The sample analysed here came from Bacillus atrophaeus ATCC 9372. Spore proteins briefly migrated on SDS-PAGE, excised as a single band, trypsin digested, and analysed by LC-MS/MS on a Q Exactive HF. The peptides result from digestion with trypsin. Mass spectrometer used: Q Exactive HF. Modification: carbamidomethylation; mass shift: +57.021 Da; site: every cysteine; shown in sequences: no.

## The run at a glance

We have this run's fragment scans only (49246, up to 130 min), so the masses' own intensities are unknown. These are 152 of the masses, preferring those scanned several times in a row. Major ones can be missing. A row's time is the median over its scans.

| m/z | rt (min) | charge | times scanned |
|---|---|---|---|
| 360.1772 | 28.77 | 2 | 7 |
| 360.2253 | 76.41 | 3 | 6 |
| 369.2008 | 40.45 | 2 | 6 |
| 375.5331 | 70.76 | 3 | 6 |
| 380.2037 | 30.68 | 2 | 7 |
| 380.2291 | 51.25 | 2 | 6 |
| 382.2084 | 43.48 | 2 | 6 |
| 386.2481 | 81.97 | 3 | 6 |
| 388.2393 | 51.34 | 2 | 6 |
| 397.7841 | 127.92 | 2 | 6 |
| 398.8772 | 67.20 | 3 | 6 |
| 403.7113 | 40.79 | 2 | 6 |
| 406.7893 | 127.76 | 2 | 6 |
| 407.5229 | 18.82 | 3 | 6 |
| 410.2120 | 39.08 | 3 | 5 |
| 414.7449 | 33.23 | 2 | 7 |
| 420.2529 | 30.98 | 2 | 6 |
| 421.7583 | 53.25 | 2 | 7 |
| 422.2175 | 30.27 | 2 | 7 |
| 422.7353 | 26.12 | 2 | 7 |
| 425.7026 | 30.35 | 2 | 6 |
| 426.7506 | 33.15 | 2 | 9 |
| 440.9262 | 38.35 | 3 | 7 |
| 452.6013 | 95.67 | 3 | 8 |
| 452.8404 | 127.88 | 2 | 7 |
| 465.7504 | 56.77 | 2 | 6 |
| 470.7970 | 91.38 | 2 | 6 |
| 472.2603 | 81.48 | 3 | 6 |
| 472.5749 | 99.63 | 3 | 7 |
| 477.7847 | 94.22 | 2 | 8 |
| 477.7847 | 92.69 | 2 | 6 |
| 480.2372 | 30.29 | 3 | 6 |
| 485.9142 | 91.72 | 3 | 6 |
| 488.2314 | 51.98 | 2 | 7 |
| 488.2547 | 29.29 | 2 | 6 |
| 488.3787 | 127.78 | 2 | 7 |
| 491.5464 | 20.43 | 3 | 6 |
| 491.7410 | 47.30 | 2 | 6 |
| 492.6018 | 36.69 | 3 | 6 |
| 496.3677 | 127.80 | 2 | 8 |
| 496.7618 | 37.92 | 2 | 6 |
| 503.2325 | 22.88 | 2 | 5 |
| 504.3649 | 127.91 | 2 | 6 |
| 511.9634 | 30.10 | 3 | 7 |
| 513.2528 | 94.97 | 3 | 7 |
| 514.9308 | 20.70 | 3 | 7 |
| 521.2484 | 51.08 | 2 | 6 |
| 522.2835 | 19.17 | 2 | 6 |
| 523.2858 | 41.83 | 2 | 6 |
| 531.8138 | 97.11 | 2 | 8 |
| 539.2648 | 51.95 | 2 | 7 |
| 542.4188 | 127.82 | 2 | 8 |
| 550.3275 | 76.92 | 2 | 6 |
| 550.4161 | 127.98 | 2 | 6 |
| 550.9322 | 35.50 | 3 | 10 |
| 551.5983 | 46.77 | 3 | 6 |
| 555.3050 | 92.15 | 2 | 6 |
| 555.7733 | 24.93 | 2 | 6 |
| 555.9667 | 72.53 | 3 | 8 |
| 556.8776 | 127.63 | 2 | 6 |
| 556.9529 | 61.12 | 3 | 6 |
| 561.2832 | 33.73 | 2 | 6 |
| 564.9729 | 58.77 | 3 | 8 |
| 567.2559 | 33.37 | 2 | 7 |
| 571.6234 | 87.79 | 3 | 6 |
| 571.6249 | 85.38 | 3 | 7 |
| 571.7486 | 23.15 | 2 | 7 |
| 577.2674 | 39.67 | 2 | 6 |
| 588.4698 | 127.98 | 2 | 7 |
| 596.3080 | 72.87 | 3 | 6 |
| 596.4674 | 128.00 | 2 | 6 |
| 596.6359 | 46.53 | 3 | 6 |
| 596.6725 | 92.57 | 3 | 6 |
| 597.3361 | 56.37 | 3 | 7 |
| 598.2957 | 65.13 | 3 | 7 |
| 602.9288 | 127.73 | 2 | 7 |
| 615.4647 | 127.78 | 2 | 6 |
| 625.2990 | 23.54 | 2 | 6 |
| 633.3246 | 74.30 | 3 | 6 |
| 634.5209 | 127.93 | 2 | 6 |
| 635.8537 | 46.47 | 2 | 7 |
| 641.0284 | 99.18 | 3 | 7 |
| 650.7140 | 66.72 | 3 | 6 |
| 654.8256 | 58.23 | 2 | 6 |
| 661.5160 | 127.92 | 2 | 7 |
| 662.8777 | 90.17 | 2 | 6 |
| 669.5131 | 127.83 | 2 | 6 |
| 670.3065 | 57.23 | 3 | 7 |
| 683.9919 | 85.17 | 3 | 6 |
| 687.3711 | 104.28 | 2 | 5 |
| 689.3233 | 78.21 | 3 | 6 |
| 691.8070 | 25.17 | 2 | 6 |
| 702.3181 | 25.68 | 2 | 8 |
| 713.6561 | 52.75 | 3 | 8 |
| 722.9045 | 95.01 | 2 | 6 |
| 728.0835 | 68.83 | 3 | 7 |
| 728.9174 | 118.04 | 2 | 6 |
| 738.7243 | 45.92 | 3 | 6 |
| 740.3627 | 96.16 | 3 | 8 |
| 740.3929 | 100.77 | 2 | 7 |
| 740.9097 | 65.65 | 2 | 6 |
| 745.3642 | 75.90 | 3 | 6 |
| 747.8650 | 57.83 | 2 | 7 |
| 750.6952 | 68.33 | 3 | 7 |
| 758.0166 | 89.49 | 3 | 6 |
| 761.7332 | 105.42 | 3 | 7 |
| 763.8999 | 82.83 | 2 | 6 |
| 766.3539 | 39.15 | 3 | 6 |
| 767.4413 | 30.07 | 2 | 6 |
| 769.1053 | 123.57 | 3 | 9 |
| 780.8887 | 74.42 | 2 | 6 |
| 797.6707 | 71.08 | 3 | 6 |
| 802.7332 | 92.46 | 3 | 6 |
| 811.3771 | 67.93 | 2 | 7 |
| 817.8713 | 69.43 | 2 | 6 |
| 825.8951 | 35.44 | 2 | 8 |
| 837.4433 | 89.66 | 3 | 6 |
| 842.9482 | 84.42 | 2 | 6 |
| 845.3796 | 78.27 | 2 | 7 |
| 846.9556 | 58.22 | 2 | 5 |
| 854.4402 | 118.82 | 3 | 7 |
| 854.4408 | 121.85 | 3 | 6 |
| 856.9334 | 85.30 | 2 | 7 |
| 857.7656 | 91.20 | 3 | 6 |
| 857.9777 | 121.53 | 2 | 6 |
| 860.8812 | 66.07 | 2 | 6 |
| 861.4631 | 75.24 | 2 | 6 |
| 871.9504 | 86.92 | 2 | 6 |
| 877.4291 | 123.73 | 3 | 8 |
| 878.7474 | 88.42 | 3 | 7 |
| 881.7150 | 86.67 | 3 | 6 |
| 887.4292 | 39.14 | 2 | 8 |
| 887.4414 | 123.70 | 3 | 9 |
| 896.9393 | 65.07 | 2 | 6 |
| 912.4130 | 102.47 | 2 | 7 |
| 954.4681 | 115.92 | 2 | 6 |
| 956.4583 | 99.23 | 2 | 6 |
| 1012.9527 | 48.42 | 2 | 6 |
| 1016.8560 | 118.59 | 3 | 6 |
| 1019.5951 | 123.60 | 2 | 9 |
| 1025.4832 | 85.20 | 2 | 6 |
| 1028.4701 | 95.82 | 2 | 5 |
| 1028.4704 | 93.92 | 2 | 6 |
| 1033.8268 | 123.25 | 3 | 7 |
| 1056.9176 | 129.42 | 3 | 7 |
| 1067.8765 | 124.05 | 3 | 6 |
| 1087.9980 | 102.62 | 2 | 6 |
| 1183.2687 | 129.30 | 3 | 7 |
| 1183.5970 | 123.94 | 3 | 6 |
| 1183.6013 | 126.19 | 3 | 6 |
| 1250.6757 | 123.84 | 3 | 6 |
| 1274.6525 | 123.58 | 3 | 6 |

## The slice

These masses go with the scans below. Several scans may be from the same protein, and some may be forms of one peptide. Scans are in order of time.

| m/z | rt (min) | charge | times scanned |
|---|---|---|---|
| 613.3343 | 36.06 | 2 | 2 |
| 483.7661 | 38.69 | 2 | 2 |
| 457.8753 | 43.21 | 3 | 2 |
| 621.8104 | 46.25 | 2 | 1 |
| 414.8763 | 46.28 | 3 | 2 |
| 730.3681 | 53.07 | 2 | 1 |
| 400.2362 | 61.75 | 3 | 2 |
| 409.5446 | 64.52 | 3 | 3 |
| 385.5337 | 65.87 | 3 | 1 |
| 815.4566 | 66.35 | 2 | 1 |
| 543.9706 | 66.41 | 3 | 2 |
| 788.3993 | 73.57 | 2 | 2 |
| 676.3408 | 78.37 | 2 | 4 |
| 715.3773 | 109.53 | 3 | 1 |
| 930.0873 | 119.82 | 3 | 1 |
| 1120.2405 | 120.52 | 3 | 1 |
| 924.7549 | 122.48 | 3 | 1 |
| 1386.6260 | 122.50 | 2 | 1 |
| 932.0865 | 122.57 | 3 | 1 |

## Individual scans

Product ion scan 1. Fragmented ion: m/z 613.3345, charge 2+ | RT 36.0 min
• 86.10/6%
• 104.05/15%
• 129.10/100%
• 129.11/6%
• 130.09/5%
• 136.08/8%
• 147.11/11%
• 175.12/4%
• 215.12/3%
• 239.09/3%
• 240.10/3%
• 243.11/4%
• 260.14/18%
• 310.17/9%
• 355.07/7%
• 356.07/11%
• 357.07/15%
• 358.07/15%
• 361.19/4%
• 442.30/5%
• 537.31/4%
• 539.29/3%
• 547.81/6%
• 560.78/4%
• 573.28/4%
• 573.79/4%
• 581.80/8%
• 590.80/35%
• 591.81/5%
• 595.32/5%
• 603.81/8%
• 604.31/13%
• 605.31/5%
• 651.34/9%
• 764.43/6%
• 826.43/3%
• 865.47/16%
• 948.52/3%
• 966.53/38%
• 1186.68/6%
Possible identities:
- MKTTINQVYK 0.99
Source protein: Asparagine--tRNA ligase (asnC, A0ABN3Z9H5)
Peak assignments: imm L/I at 86.10; imm M at 104.05; y(1)-18 at 129.10; y(1)-17 at 130.09; imm Y at 136.08; y(1) at 147.11; b(2) at 260.14; y(2) at 310.17; b(3) at 361.19; y(4) at 537.31; y(9)-17^2 at 539.29; y(9)^2 at 547.81; y(5) at 651.34; y(6) at 764.43; y(7) at 865.47; y(8)-18 at 948.52; y(8) at 966.53

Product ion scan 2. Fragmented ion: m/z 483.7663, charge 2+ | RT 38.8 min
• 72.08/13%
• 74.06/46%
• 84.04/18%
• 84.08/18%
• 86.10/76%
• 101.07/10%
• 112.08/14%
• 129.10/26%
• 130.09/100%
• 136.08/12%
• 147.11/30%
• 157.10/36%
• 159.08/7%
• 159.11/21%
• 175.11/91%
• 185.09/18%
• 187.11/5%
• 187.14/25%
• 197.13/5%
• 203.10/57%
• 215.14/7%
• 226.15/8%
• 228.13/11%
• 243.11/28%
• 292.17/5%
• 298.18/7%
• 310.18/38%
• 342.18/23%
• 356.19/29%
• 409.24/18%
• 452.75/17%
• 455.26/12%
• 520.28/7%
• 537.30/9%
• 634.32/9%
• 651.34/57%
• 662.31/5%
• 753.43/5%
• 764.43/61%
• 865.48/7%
Compared with scan 1, the neutral mass is about 259.14 Da lighter. Shared peaks include that scan's y(1), y(2), y(4), y(5), y(6) and y(7).
Possible identities:
- TTINQVYK 0.99
Source protein: Asparagine--tRNA ligase (asnC, A0ABN3Z9H5)
Peak assignments: imm V at 72.08; a(1) at 74.06; imm Q-17 at 84.04; imm K-17 at 84.08; imm L/I at 86.10; imm Q at 101.07; y(1)-18 at 129.10; y(1)-17 at 130.09; imm Y at 136.08; y(1) at 147.11; a(2) at 175.11; b(2)-18 at 185.09; internal-TI-28 at 187.14; internal-TI-18 at 197.13; b(2) at 203.10; internal-TI at 215.14; internal-IN at 228.13; internal-NQ at 243.11; y(2)-18 at 292.17; b(3)-18 at 298.18; y(2) at 310.18; internal-NQV at 342.18; internal-INQ at 356.19; y(3) at 409.24; internal-INQV at 455.26; y(4)-17 at 520.28; y(4) at 537.30; y(5)-17 at 634.32; y(5) at 651.34; y(6) at 764.43; y(7) at 865.48

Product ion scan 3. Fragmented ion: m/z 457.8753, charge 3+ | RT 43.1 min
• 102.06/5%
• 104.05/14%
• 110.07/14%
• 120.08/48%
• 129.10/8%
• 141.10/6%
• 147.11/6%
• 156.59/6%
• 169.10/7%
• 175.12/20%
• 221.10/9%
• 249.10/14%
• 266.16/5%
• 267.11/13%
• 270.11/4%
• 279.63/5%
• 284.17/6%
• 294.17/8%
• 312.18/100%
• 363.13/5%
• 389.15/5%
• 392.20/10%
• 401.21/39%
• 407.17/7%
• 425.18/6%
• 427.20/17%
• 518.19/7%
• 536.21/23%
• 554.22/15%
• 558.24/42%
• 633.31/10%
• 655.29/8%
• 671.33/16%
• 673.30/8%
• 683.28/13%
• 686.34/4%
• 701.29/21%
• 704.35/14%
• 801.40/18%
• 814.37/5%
Possible identities:
- EHGTEFLMDHR 0.99
Source protein: Asparagine--tRNA ligase (asnC, A0ABN3Z9H5)
Peak assignments: a(1) at 102.06; imm M at 104.05; imm H at 110.07; imm F at 120.08; y(2)^2 at 156.59; y(1) at 175.12; b(2)-18 at 249.10; b(2) at 267.11; y(4)^2 at 279.63; y(2)-18 at 294.17; y(2) at 312.18; internal-FLM at 392.20; b(4)-18 at 407.17; b(4) at 425.18; y(3) at 427.20; b(5)-18 at 536.21; b(5) at 554.22; y(4) at 558.24; y(5) at 671.33; b(6)-18 at 683.28; b(6) at 701.29; b(7) at 814.37

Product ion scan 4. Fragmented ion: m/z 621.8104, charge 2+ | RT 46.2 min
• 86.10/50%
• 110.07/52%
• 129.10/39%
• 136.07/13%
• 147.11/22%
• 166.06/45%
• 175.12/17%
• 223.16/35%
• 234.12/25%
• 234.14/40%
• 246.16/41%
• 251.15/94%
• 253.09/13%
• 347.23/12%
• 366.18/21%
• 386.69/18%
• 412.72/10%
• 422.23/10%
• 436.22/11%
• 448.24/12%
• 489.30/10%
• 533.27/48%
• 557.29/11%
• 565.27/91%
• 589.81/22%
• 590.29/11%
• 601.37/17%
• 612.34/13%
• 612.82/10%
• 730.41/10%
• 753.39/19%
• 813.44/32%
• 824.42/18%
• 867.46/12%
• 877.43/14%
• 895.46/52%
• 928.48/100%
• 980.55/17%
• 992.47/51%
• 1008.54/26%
Possible identities:
- IHDM(+15.99)ELLEAR 0.99
Source protein: Asparagine--tRNA ligase (asnC, A0ABN3Z9H5)
Peak assignments: imm L/I at 86.10; imm H at 110.07; y(1) at 175.12; a(2) at 223.16; y(2) at 246.16; b(2) at 251.15; internal-HD at 253.09; b(3) at 366.18; y(9)-64^2 at 533.27; y(9)^2 at 565.27; precursor-64^2 at 589.81; y(5) at 601.37; y(6) at 730.41; y(7)-64 at 813.44; y(7) at 877.43; y(8) at 992.47
Apparently also in the isolation window: RQPELEAALSK [z=2] - y(1) at 147.11; y(2) at 234.14; y(3) at 347.23; y(5) at 489.30; b(6) at 753.39; b(7) at 824.42; b(8) at 895.46; b(9) at 1008.54

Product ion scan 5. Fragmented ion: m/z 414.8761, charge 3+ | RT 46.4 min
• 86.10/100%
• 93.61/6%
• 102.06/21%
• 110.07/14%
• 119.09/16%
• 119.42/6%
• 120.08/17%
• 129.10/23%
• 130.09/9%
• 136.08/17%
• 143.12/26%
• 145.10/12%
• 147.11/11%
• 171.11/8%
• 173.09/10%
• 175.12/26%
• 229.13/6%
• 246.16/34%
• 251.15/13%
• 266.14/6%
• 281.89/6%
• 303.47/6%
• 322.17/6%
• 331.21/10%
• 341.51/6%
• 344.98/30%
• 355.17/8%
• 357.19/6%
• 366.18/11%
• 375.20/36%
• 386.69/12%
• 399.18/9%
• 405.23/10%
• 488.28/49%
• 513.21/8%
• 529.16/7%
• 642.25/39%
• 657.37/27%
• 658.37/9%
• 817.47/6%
Same neutral mass as scan 4, at another charge and at about the same time. Recurring here: that scan's b(2), b(3), y(1) and y(2).
Possible identities:
- IHDM(+15.99)ELLEAR 0.99
Source protein: Asparagine--tRNA ligase (asnC, A0ABN3Z9H5)
Peak assignments: imm L/I at 86.10; imm E at 102.06; imm H at 110.07; y(1) at 175.12; y(2)-17 at 229.13; y(2) at 246.16; b(2) at 251.15; y(3)-18 at 357.19; b(3) at 366.18; y(3) at 375.20; y(4) at 488.28; b(4) at 513.21; b(5) at 642.25

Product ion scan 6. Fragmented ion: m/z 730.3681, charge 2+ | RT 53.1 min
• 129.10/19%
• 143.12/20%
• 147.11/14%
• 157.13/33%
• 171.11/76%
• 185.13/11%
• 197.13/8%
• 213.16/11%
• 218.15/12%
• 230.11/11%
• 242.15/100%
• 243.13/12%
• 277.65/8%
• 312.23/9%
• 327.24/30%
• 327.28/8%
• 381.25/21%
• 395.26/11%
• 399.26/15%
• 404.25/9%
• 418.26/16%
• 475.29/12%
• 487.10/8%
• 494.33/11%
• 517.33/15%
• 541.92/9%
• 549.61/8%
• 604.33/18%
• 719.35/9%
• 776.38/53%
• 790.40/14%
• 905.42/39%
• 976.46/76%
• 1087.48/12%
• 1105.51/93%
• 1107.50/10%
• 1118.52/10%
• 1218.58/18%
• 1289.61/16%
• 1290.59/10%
Possible identities: no peptide assigned

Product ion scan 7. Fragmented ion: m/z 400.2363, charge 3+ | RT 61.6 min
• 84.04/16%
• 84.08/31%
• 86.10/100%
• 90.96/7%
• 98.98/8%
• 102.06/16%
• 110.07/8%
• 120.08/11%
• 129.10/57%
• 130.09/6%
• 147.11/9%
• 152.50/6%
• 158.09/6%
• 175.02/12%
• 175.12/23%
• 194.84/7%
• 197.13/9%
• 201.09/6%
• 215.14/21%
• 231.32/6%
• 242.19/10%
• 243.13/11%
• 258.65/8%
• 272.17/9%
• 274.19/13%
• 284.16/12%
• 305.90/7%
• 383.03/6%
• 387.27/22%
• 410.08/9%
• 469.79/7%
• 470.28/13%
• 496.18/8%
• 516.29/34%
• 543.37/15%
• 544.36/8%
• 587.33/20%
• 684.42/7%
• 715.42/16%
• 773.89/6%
Possible identities:
- LEQIKAPFPR 0.99
Source protein: Asparagine--tRNA ligase (asnC, A0ABN3Z9H5)
Peak assignments: imm E-18 at 84.04; imm K-17 at 84.08; imm L/I at 86.10; imm E at 102.06; imm F at 120.08; y(1)-17 at 158.09; y(1) at 175.12; a(2) at 215.14; internal-IK at 242.19; b(2) at 243.13; y(4)^2 at 258.65; y(2) at 272.17; y(8)-17^2 at 470.28; y(4) at 516.29; y(5) at 587.33; y(6) at 715.42

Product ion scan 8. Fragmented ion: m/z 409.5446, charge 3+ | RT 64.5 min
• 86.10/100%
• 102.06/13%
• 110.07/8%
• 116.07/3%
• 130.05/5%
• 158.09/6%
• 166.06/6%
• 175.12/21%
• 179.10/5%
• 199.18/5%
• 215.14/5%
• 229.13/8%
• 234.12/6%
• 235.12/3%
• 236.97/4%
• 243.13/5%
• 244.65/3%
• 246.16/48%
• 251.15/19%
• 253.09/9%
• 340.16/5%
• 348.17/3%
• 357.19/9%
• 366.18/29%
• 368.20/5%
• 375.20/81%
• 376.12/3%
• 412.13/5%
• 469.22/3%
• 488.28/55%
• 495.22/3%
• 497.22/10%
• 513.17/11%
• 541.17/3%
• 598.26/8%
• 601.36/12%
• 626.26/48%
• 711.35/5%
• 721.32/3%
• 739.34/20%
Against scan 4, this peptide measures about 15.99 Da lighter. Recurring here: that scan's b(2), b(3), y(1), y(2) and y(5).
Possible identities:
- IHDMELLEAR 0.99
Source protein: Asparagine--tRNA ligase (asnC, A0ABN3Z9H5)
Peak assignments: imm L/I at 86.10; imm E at 102.06; imm H at 110.07; y(1)-17 at 158.09; y(1) at 175.12; y(3)-18^2 at 179.10; internal-EL-28 at 215.14; y(2)-17 at 229.13; internal-EL at 243.13; y(4)^2 at 244.65; y(2) at 246.16; b(2) at 251.15; internal-HD at 253.09; b(3)-18 at 348.17; y(3)-18 at 357.19; b(3) at 366.18; y(3) at 375.20; internal-DME at 376.12; a(4) at 469.22; y(4) at 488.28; b(4) at 497.22; internal-HDME at 513.17; a(5) at 598.26; y(5) at 601.36; b(5) at 626.26; a(6) at 711.35; b(6) at 739.34

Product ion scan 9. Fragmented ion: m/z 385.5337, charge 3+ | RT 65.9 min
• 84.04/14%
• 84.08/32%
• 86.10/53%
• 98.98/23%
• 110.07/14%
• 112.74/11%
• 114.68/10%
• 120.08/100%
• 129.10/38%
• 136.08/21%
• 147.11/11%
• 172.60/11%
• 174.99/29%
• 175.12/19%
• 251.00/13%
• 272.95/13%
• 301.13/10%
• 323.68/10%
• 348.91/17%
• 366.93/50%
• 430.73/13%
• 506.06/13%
Possible identities: no confident match

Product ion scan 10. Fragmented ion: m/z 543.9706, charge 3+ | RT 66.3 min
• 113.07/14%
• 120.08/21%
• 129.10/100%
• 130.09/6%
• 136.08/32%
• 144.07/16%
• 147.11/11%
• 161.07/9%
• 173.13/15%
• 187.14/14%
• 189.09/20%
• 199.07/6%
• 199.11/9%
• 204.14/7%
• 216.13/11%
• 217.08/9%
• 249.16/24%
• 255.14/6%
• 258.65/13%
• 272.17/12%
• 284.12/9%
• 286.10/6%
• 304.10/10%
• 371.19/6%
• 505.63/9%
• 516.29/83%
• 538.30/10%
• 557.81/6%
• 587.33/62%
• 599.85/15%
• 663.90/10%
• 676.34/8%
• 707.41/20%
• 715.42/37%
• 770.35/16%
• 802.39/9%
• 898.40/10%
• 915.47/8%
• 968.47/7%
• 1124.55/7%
Compared with scan 7, this peptide measures about 431.20 Da heavier. Shared peaks include that scan's y(2), y(4), y(4)^2, y(5) and y(6).
Possible identities:
- DTSKLEQIKAPFPR 0.99
Source protein: Asparagine--tRNA ligase (asnC, A0ABN3Z9H5)
Peak assignments: imm F at 120.08; a(2) at 189.09; b(2)-18 at 199.07; internal-SK at 216.13; b(2) at 217.08; y(2)-17 at 255.14; y(4)^2 at 258.65; y(2) at 272.17; b(3)-18 at 286.10; internal-LEQ at 371.19; y(13)^3 at 505.63; y(4) at 516.29; precursor-17^3 at 538.30; b(10)^2 at 557.81; y(5) at 587.33; y(10)^2 at 599.85; y(11)^2 at 663.90; y(12)^2 at 707.41; y(6) at 715.42; b(7) at 802.39; b(8) at 915.47

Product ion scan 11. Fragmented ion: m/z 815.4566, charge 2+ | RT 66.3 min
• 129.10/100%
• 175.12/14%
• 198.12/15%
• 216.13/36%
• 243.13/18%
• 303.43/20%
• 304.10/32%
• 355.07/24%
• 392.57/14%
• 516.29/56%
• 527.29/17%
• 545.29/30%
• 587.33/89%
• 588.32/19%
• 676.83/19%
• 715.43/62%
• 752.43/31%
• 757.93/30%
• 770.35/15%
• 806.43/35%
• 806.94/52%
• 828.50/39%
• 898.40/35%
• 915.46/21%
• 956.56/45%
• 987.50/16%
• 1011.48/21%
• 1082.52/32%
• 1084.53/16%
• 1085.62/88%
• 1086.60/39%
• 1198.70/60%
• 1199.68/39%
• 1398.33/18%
The same neutral mass as scan 10, in a different charge state and at about the same time. Shared peaks include that scan's y(4), y(5) and y(6).
Possible identities:
- DTSKLEQIKAPFPR 0.90
Source protein: Asparagine--tRNA ligase (asnC, A0ABN3Z9H5)
Peak assignments: y(1) at 175.12; internal-SK-18 at 198.12; internal-SK at 216.13; internal-LE at 243.13; y(4) at 516.29; b(5)-18 at 527.29; b(5) at 545.29; y(5) at 587.33; y(6) at 715.43; y(13)^2 at 757.93; precursor-18^2 at 806.43; precursor-17^2 at 806.94; y(7) at 828.50; y(8) at 956.56; y(9) at 1085.62; y(10) at 1198.70

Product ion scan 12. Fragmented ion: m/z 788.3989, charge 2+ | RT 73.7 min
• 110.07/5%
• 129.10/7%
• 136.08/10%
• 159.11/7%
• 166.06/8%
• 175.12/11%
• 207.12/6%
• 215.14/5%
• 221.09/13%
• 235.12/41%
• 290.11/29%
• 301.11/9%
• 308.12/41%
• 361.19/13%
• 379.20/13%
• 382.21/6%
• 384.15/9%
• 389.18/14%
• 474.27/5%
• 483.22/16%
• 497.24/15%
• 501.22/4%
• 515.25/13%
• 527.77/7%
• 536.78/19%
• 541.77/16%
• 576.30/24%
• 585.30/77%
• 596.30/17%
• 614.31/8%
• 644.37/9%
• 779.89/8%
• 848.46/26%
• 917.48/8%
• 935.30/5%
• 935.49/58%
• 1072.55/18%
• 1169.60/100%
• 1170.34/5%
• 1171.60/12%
Possible identities:
- YGSVPHSGFGLGLER 0.99
Source protein: Asparagine--tRNA ligase (asnC, A0ABN3Z9H5)
Peak assignments: imm H at 110.07; imm Y at 136.08; y(1) at 175.12; internal-PH-28 at 207.12; b(2) at 221.09; internal-PH at 235.12; b(3)-18 at 290.11; b(3) at 308.12; b(4)-18 at 389.18; y(4) at 474.27; y(10)-18^2 at 527.77; y(10)^2 at 536.78; y(11)-18^2 at 576.30; y(11)^2 at 585.30; y(6) at 644.37; y(8) at 848.46; y(9)-18 at 917.48; y(9) at 935.49; y(10) at 1072.55; y(11) at 1169.60

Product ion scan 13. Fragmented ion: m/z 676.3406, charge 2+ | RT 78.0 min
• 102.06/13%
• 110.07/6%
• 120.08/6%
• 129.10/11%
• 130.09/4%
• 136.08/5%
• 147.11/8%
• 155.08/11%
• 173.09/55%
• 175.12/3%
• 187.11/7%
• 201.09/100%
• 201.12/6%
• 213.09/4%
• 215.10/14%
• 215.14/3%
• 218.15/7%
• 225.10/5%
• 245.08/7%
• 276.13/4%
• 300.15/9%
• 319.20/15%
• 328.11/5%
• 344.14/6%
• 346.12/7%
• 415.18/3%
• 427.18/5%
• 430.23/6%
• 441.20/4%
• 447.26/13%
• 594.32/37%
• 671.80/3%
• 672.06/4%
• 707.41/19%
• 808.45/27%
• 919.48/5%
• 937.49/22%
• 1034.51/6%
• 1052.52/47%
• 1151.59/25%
Possible identities:
- AEVDETIFQTAK 0.99
Source protein: Asparagine--tRNA ligase (asnC, A0ABN3Z9H5)
Peak assignments: imm E at 102.06; imm F at 120.08; y(1)-18 at 129.10; y(1)-17 at 130.09; y(1) at 147.11; a(2) at 173.09; internal-VD-28 at 187.11; b(2) at 201.09; y(2)-17 at 201.12; internal-VD at 215.10; internal-TI at 215.14; y(2) at 218.15; internal-DE at 245.08; internal-FQ at 276.13; b(3) at 300.15; y(3) at 319.20; internal-DET-18 at 328.11; internal-EVD at 344.14; internal-DET at 346.12; b(4) at 415.18; y(4)-17 at 430.23; y(4) at 447.26; y(5) at 594.32; y(6) at 707.41; y(7) at 808.45; y(8)-18 at 919.48; y(8) at 937.49; y(9)-18 at 1034.51; y(9) at 1052.52; y(10) at 1151.59

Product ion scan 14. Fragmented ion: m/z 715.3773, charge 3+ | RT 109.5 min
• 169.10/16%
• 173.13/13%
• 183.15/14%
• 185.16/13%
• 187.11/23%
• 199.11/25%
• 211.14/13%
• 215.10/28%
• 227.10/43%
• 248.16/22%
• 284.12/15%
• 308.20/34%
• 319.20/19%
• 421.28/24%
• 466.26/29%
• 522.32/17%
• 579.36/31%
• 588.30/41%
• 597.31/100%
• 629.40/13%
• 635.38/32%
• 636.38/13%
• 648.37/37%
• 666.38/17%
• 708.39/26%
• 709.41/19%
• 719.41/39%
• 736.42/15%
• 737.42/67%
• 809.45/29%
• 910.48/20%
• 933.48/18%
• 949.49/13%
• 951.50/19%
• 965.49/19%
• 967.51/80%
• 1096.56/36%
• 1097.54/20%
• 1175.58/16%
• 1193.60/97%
Possible identities:
- VDPPILTGSAPEGTTELFATK 0.99
Source protein: Asparagine--tRNA ligase (asnC, A0ABN3Z9H5)
Peak assignments: internal-AP at 169.10; internal-PI-28 at 183.15; a(2) at 187.11; internal-PE-28 at 199.11; internal-PI at 211.14; b(2) at 215.10; internal-PE at 227.10; y(2) at 248.16; internal-PEG at 284.12; internal-PPI at 308.20; y(3) at 319.20; internal-PPIL at 421.28; y(4) at 466.26; y(5) at 579.36; y(11)-18^2 at 588.30; y(11)^2 at 597.31; b(6) at 635.38; y(6) at 708.39; b(7) at 736.42; y(7) at 809.45; y(8) at 910.48; y(9)-18 at 949.49; b(10) at 951.50; y(19)^2 at 965.49; y(9) at 967.51; y(10) at 1096.56; y(11)-18 at 1175.58; y(11) at 1193.60

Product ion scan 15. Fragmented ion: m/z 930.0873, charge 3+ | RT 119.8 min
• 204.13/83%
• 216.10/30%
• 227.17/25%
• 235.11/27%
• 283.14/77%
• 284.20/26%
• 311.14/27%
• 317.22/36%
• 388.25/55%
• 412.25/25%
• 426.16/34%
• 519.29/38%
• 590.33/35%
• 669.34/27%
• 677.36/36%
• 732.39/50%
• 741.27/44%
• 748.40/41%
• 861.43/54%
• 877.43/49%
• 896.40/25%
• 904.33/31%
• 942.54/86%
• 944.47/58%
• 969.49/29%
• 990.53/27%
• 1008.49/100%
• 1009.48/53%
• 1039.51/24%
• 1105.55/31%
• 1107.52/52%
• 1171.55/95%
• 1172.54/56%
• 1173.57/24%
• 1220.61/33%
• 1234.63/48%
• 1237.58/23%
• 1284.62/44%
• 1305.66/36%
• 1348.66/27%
Possible identities:
- YFDEDAYLSQSGQLYM(+15.99)EAAAMALGK 0.90
- YFDEDAYLSQSGQLYMEAAAM(+15.99)ALGK 0.10
The site of the modification is ambiguous.
Source protein: Asparagine--tRNA ligase (asnC, A0ABN3Z9H5)
Peak assignments under the best match: y(2) at 204.13; internal-SQ at 216.10; internal-AY at 235.11; a(2) at 283.14; b(2) at 311.14; y(3) at 317.22; y(4) at 388.25; b(3) at 426.16; y(5) at 519.29; y(6) at 590.33; y(8) at 732.39; b(6) at 741.27; y(9) at 861.43; b(7) at 904.33; y(10) at 1008.49; y(11) at 1171.55; y(12) at 1284.62

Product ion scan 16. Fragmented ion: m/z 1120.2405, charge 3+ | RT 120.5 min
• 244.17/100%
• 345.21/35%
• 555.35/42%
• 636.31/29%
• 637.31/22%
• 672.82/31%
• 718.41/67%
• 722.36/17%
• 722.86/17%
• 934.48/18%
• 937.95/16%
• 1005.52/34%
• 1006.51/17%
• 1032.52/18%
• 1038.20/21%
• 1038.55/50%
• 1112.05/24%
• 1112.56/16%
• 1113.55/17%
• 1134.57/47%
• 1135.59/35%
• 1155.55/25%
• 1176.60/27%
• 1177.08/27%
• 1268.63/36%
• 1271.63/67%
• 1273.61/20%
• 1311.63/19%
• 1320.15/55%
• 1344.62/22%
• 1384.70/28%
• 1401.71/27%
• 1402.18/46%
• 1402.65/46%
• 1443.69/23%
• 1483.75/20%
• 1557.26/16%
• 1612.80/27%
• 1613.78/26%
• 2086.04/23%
Possible identities:
- EDERSPLGFELAVTSIEVIHEATDYPITPK isolated at M+2 0.90
Source protein: Asparagine--tRNA ligase (asnC, A0ABN3Z9H5)
Peak assignments: y(2) at 244.17; y(3) at 345.21; y(5) at 555.35; y(11)^2 at 636.31; b(11)^2 at 637.31; b(12)^2 at 672.82; y(6) at 718.41; b(13)^2 at 722.36; y(8) at 934.48; y(9) at 1005.52; b(20)^2 at 1112.05; precursor-18^3 at 1113.55; y(10) at 1134.57; b(21)^2 at 1176.60; y(11) at 1271.63; b(11) at 1273.61; b(24)-17^2 at 1311.63; b(24)^2 at 1320.15; b(12) at 1344.62; y(12) at 1384.70; b(13) at 1443.69; b(28)^2 at 1557.26; y(14) at 1612.80; b(15)-18 at 1613.78; b(19) at 2086.04

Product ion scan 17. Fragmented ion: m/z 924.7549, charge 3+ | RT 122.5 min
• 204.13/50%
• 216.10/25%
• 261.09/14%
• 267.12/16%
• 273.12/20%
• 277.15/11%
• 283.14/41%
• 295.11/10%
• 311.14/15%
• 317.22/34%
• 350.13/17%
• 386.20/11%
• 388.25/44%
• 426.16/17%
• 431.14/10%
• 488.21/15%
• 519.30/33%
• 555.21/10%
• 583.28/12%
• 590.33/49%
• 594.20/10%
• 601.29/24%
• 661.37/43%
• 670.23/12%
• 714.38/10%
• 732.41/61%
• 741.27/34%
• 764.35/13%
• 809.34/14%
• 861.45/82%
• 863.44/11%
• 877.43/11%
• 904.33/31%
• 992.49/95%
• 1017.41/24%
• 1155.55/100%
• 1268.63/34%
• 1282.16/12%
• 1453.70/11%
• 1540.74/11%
Compared with scan 15, this peptide measures about 16.00 Da lighter. The peaks in common include scan 15's b(7), y(2), y(3), y(4), y(5), y(6), y(8) and y(9). Shifted by that mass: that scan's y(10) to 992.49, y(11) to 1155.55, y(12) to 1268.63.
Possible identities:
- YFDEDAYLSQSGQLYMEAAAMALGK 0.99
Source protein: Asparagine--tRNA ligase (asnC, A0ABN3Z9H5)
Peak assignments: y(2) at 204.13; internal-SQ at 216.10; internal-ME at 261.09; internal-YM-28 at 267.12; internal-QSG at 273.12; internal-YL at 277.15; a(2) at 283.14; internal-YM at 295.11; b(2) at 311.14; y(3) at 317.22; internal-DAY at 350.13; internal-SGQL at 386.20; y(4) at 388.25; b(3) at 426.16; internal-DEDA at 431.14; y(5) at 519.30; b(4) at 555.21; y(6) at 590.33; y(7) at 661.37; b(5) at 670.23; y(8) at 732.41; b(6) at 741.27; y(9) at 861.45; b(7) at 904.33; y(10) at 992.49; b(8) at 1017.41; y(11) at 1155.55; y(12) at 1268.63; y(14) at 1453.70; y(15) at 1540.74

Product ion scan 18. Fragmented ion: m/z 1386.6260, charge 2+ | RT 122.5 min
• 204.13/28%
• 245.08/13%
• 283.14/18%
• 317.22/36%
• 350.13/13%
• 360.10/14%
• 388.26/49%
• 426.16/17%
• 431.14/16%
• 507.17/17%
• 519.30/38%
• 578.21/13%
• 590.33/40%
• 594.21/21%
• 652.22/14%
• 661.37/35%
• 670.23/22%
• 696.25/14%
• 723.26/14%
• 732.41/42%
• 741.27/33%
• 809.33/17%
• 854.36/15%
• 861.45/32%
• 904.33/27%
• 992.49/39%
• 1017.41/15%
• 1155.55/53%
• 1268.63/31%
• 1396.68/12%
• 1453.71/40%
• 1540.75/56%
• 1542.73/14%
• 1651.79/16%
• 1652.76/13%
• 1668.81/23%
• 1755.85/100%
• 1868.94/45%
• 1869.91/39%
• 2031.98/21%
Same neutral mass as scan 17, in a different charge state and at about the same time. Recurring here: scan 17's y(7), y(8), y(9), y(10), y(11), y(12), y(14) and y(15).
Possible identities:
- YFDEDAYLSQSGQLYMEAAAMALGK 0.99
Source protein: Asparagine--tRNA ligase (asnC, A0ABN3Z9H5)
Peak assignments: y(2) at 204.13; internal-DE at 245.08; a(2) at 283.14; y(3) at 317.22; internal-DAY at 350.13; internal-DED at 360.10; y(4) at 388.26; b(3) at 426.16; internal-DEDA at 431.14; internal-FDED at 507.17; y(5) at 519.30; y(6) at 590.33; b(5)-18 at 652.22; y(7) at 661.37; b(5) at 670.23; b(6)-18 at 723.26; y(8) at 732.41; b(6) at 741.27; y(9) at 861.45; b(7) at 904.33; y(10) at 992.49; b(8) at 1017.41; y(11) at 1155.55; y(12) at 1268.63; y(13) at 1396.68; y(14) at 1453.71; y(15) at 1540.75; y(16)-17 at 1651.79; y(16) at 1668.81; y(17) at 1755.85; y(18) at 1868.94; y(19) at 2031.98

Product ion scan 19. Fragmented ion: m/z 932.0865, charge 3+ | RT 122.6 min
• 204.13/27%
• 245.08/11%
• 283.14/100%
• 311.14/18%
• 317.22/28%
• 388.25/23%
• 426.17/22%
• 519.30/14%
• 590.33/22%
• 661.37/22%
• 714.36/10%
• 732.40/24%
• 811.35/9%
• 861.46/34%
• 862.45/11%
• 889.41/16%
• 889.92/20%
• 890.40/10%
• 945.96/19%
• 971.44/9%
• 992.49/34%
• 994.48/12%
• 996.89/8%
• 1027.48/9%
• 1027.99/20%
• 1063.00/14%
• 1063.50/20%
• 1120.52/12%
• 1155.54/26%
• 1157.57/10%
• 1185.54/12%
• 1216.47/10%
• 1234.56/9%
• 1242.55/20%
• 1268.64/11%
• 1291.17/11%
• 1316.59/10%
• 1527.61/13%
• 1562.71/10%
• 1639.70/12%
Possible identities: unknown

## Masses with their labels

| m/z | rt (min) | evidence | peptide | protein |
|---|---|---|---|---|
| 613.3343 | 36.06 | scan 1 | MKTTINQVYK | asnC |
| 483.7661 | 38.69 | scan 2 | TTINQVYK | asnC |
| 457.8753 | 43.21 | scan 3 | EHGTEFLMDHR | asnC |
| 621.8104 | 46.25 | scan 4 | IHDM(+15.99)ELLEAR | asnC |
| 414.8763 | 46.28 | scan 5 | IHDM(+15.99)ELLEAR | asnC |
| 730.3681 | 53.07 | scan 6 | unassigned | - |
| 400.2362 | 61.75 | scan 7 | LEQIKAPFPR | asnC |
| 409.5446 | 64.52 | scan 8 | IHDMELLEAR | asnC |
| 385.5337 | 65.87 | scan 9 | unassigned | - |
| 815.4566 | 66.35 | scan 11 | DTSKLEQIKAPFPR | asnC |
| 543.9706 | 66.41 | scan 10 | DTSKLEQIKAPFPR | asnC |
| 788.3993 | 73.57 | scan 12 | YGSVPHSGFGLGLER | asnC |
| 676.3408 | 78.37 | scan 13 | AEVDETIFQTAK | asnC |
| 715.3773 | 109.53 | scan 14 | VDPPILTGSAPEGTTELFATK | asnC |
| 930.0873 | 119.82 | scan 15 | YFDEDAYLSQSGQLYM(+15.99)EAAAMALGK (site uncertain) | asnC |
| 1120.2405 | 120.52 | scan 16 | EDERSPLGFELAVTSIEVIHEATDYPITPK isolated at M+2 | asnC |
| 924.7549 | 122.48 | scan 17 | YFDEDAYLSQSGQLYMEAAAMALGK | asnC |
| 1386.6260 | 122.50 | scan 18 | YFDEDAYLSQSGQLYMEAAAMALGK | asnC |
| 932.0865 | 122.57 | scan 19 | unassigned | - |

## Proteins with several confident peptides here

- Scans 1, 2, 3, 4, 5, 7, 8, 10, 11, 12, 13, 14, 15, 16, 17 and 18: 11 peptides of Asparagine--tRNA ligase (asnC, A0ABN3Z9H5). These scans cover residues 1-10, 50-61, 77-117, 152-197, 263-276, 361-370 and 390-404 of its 430 residues.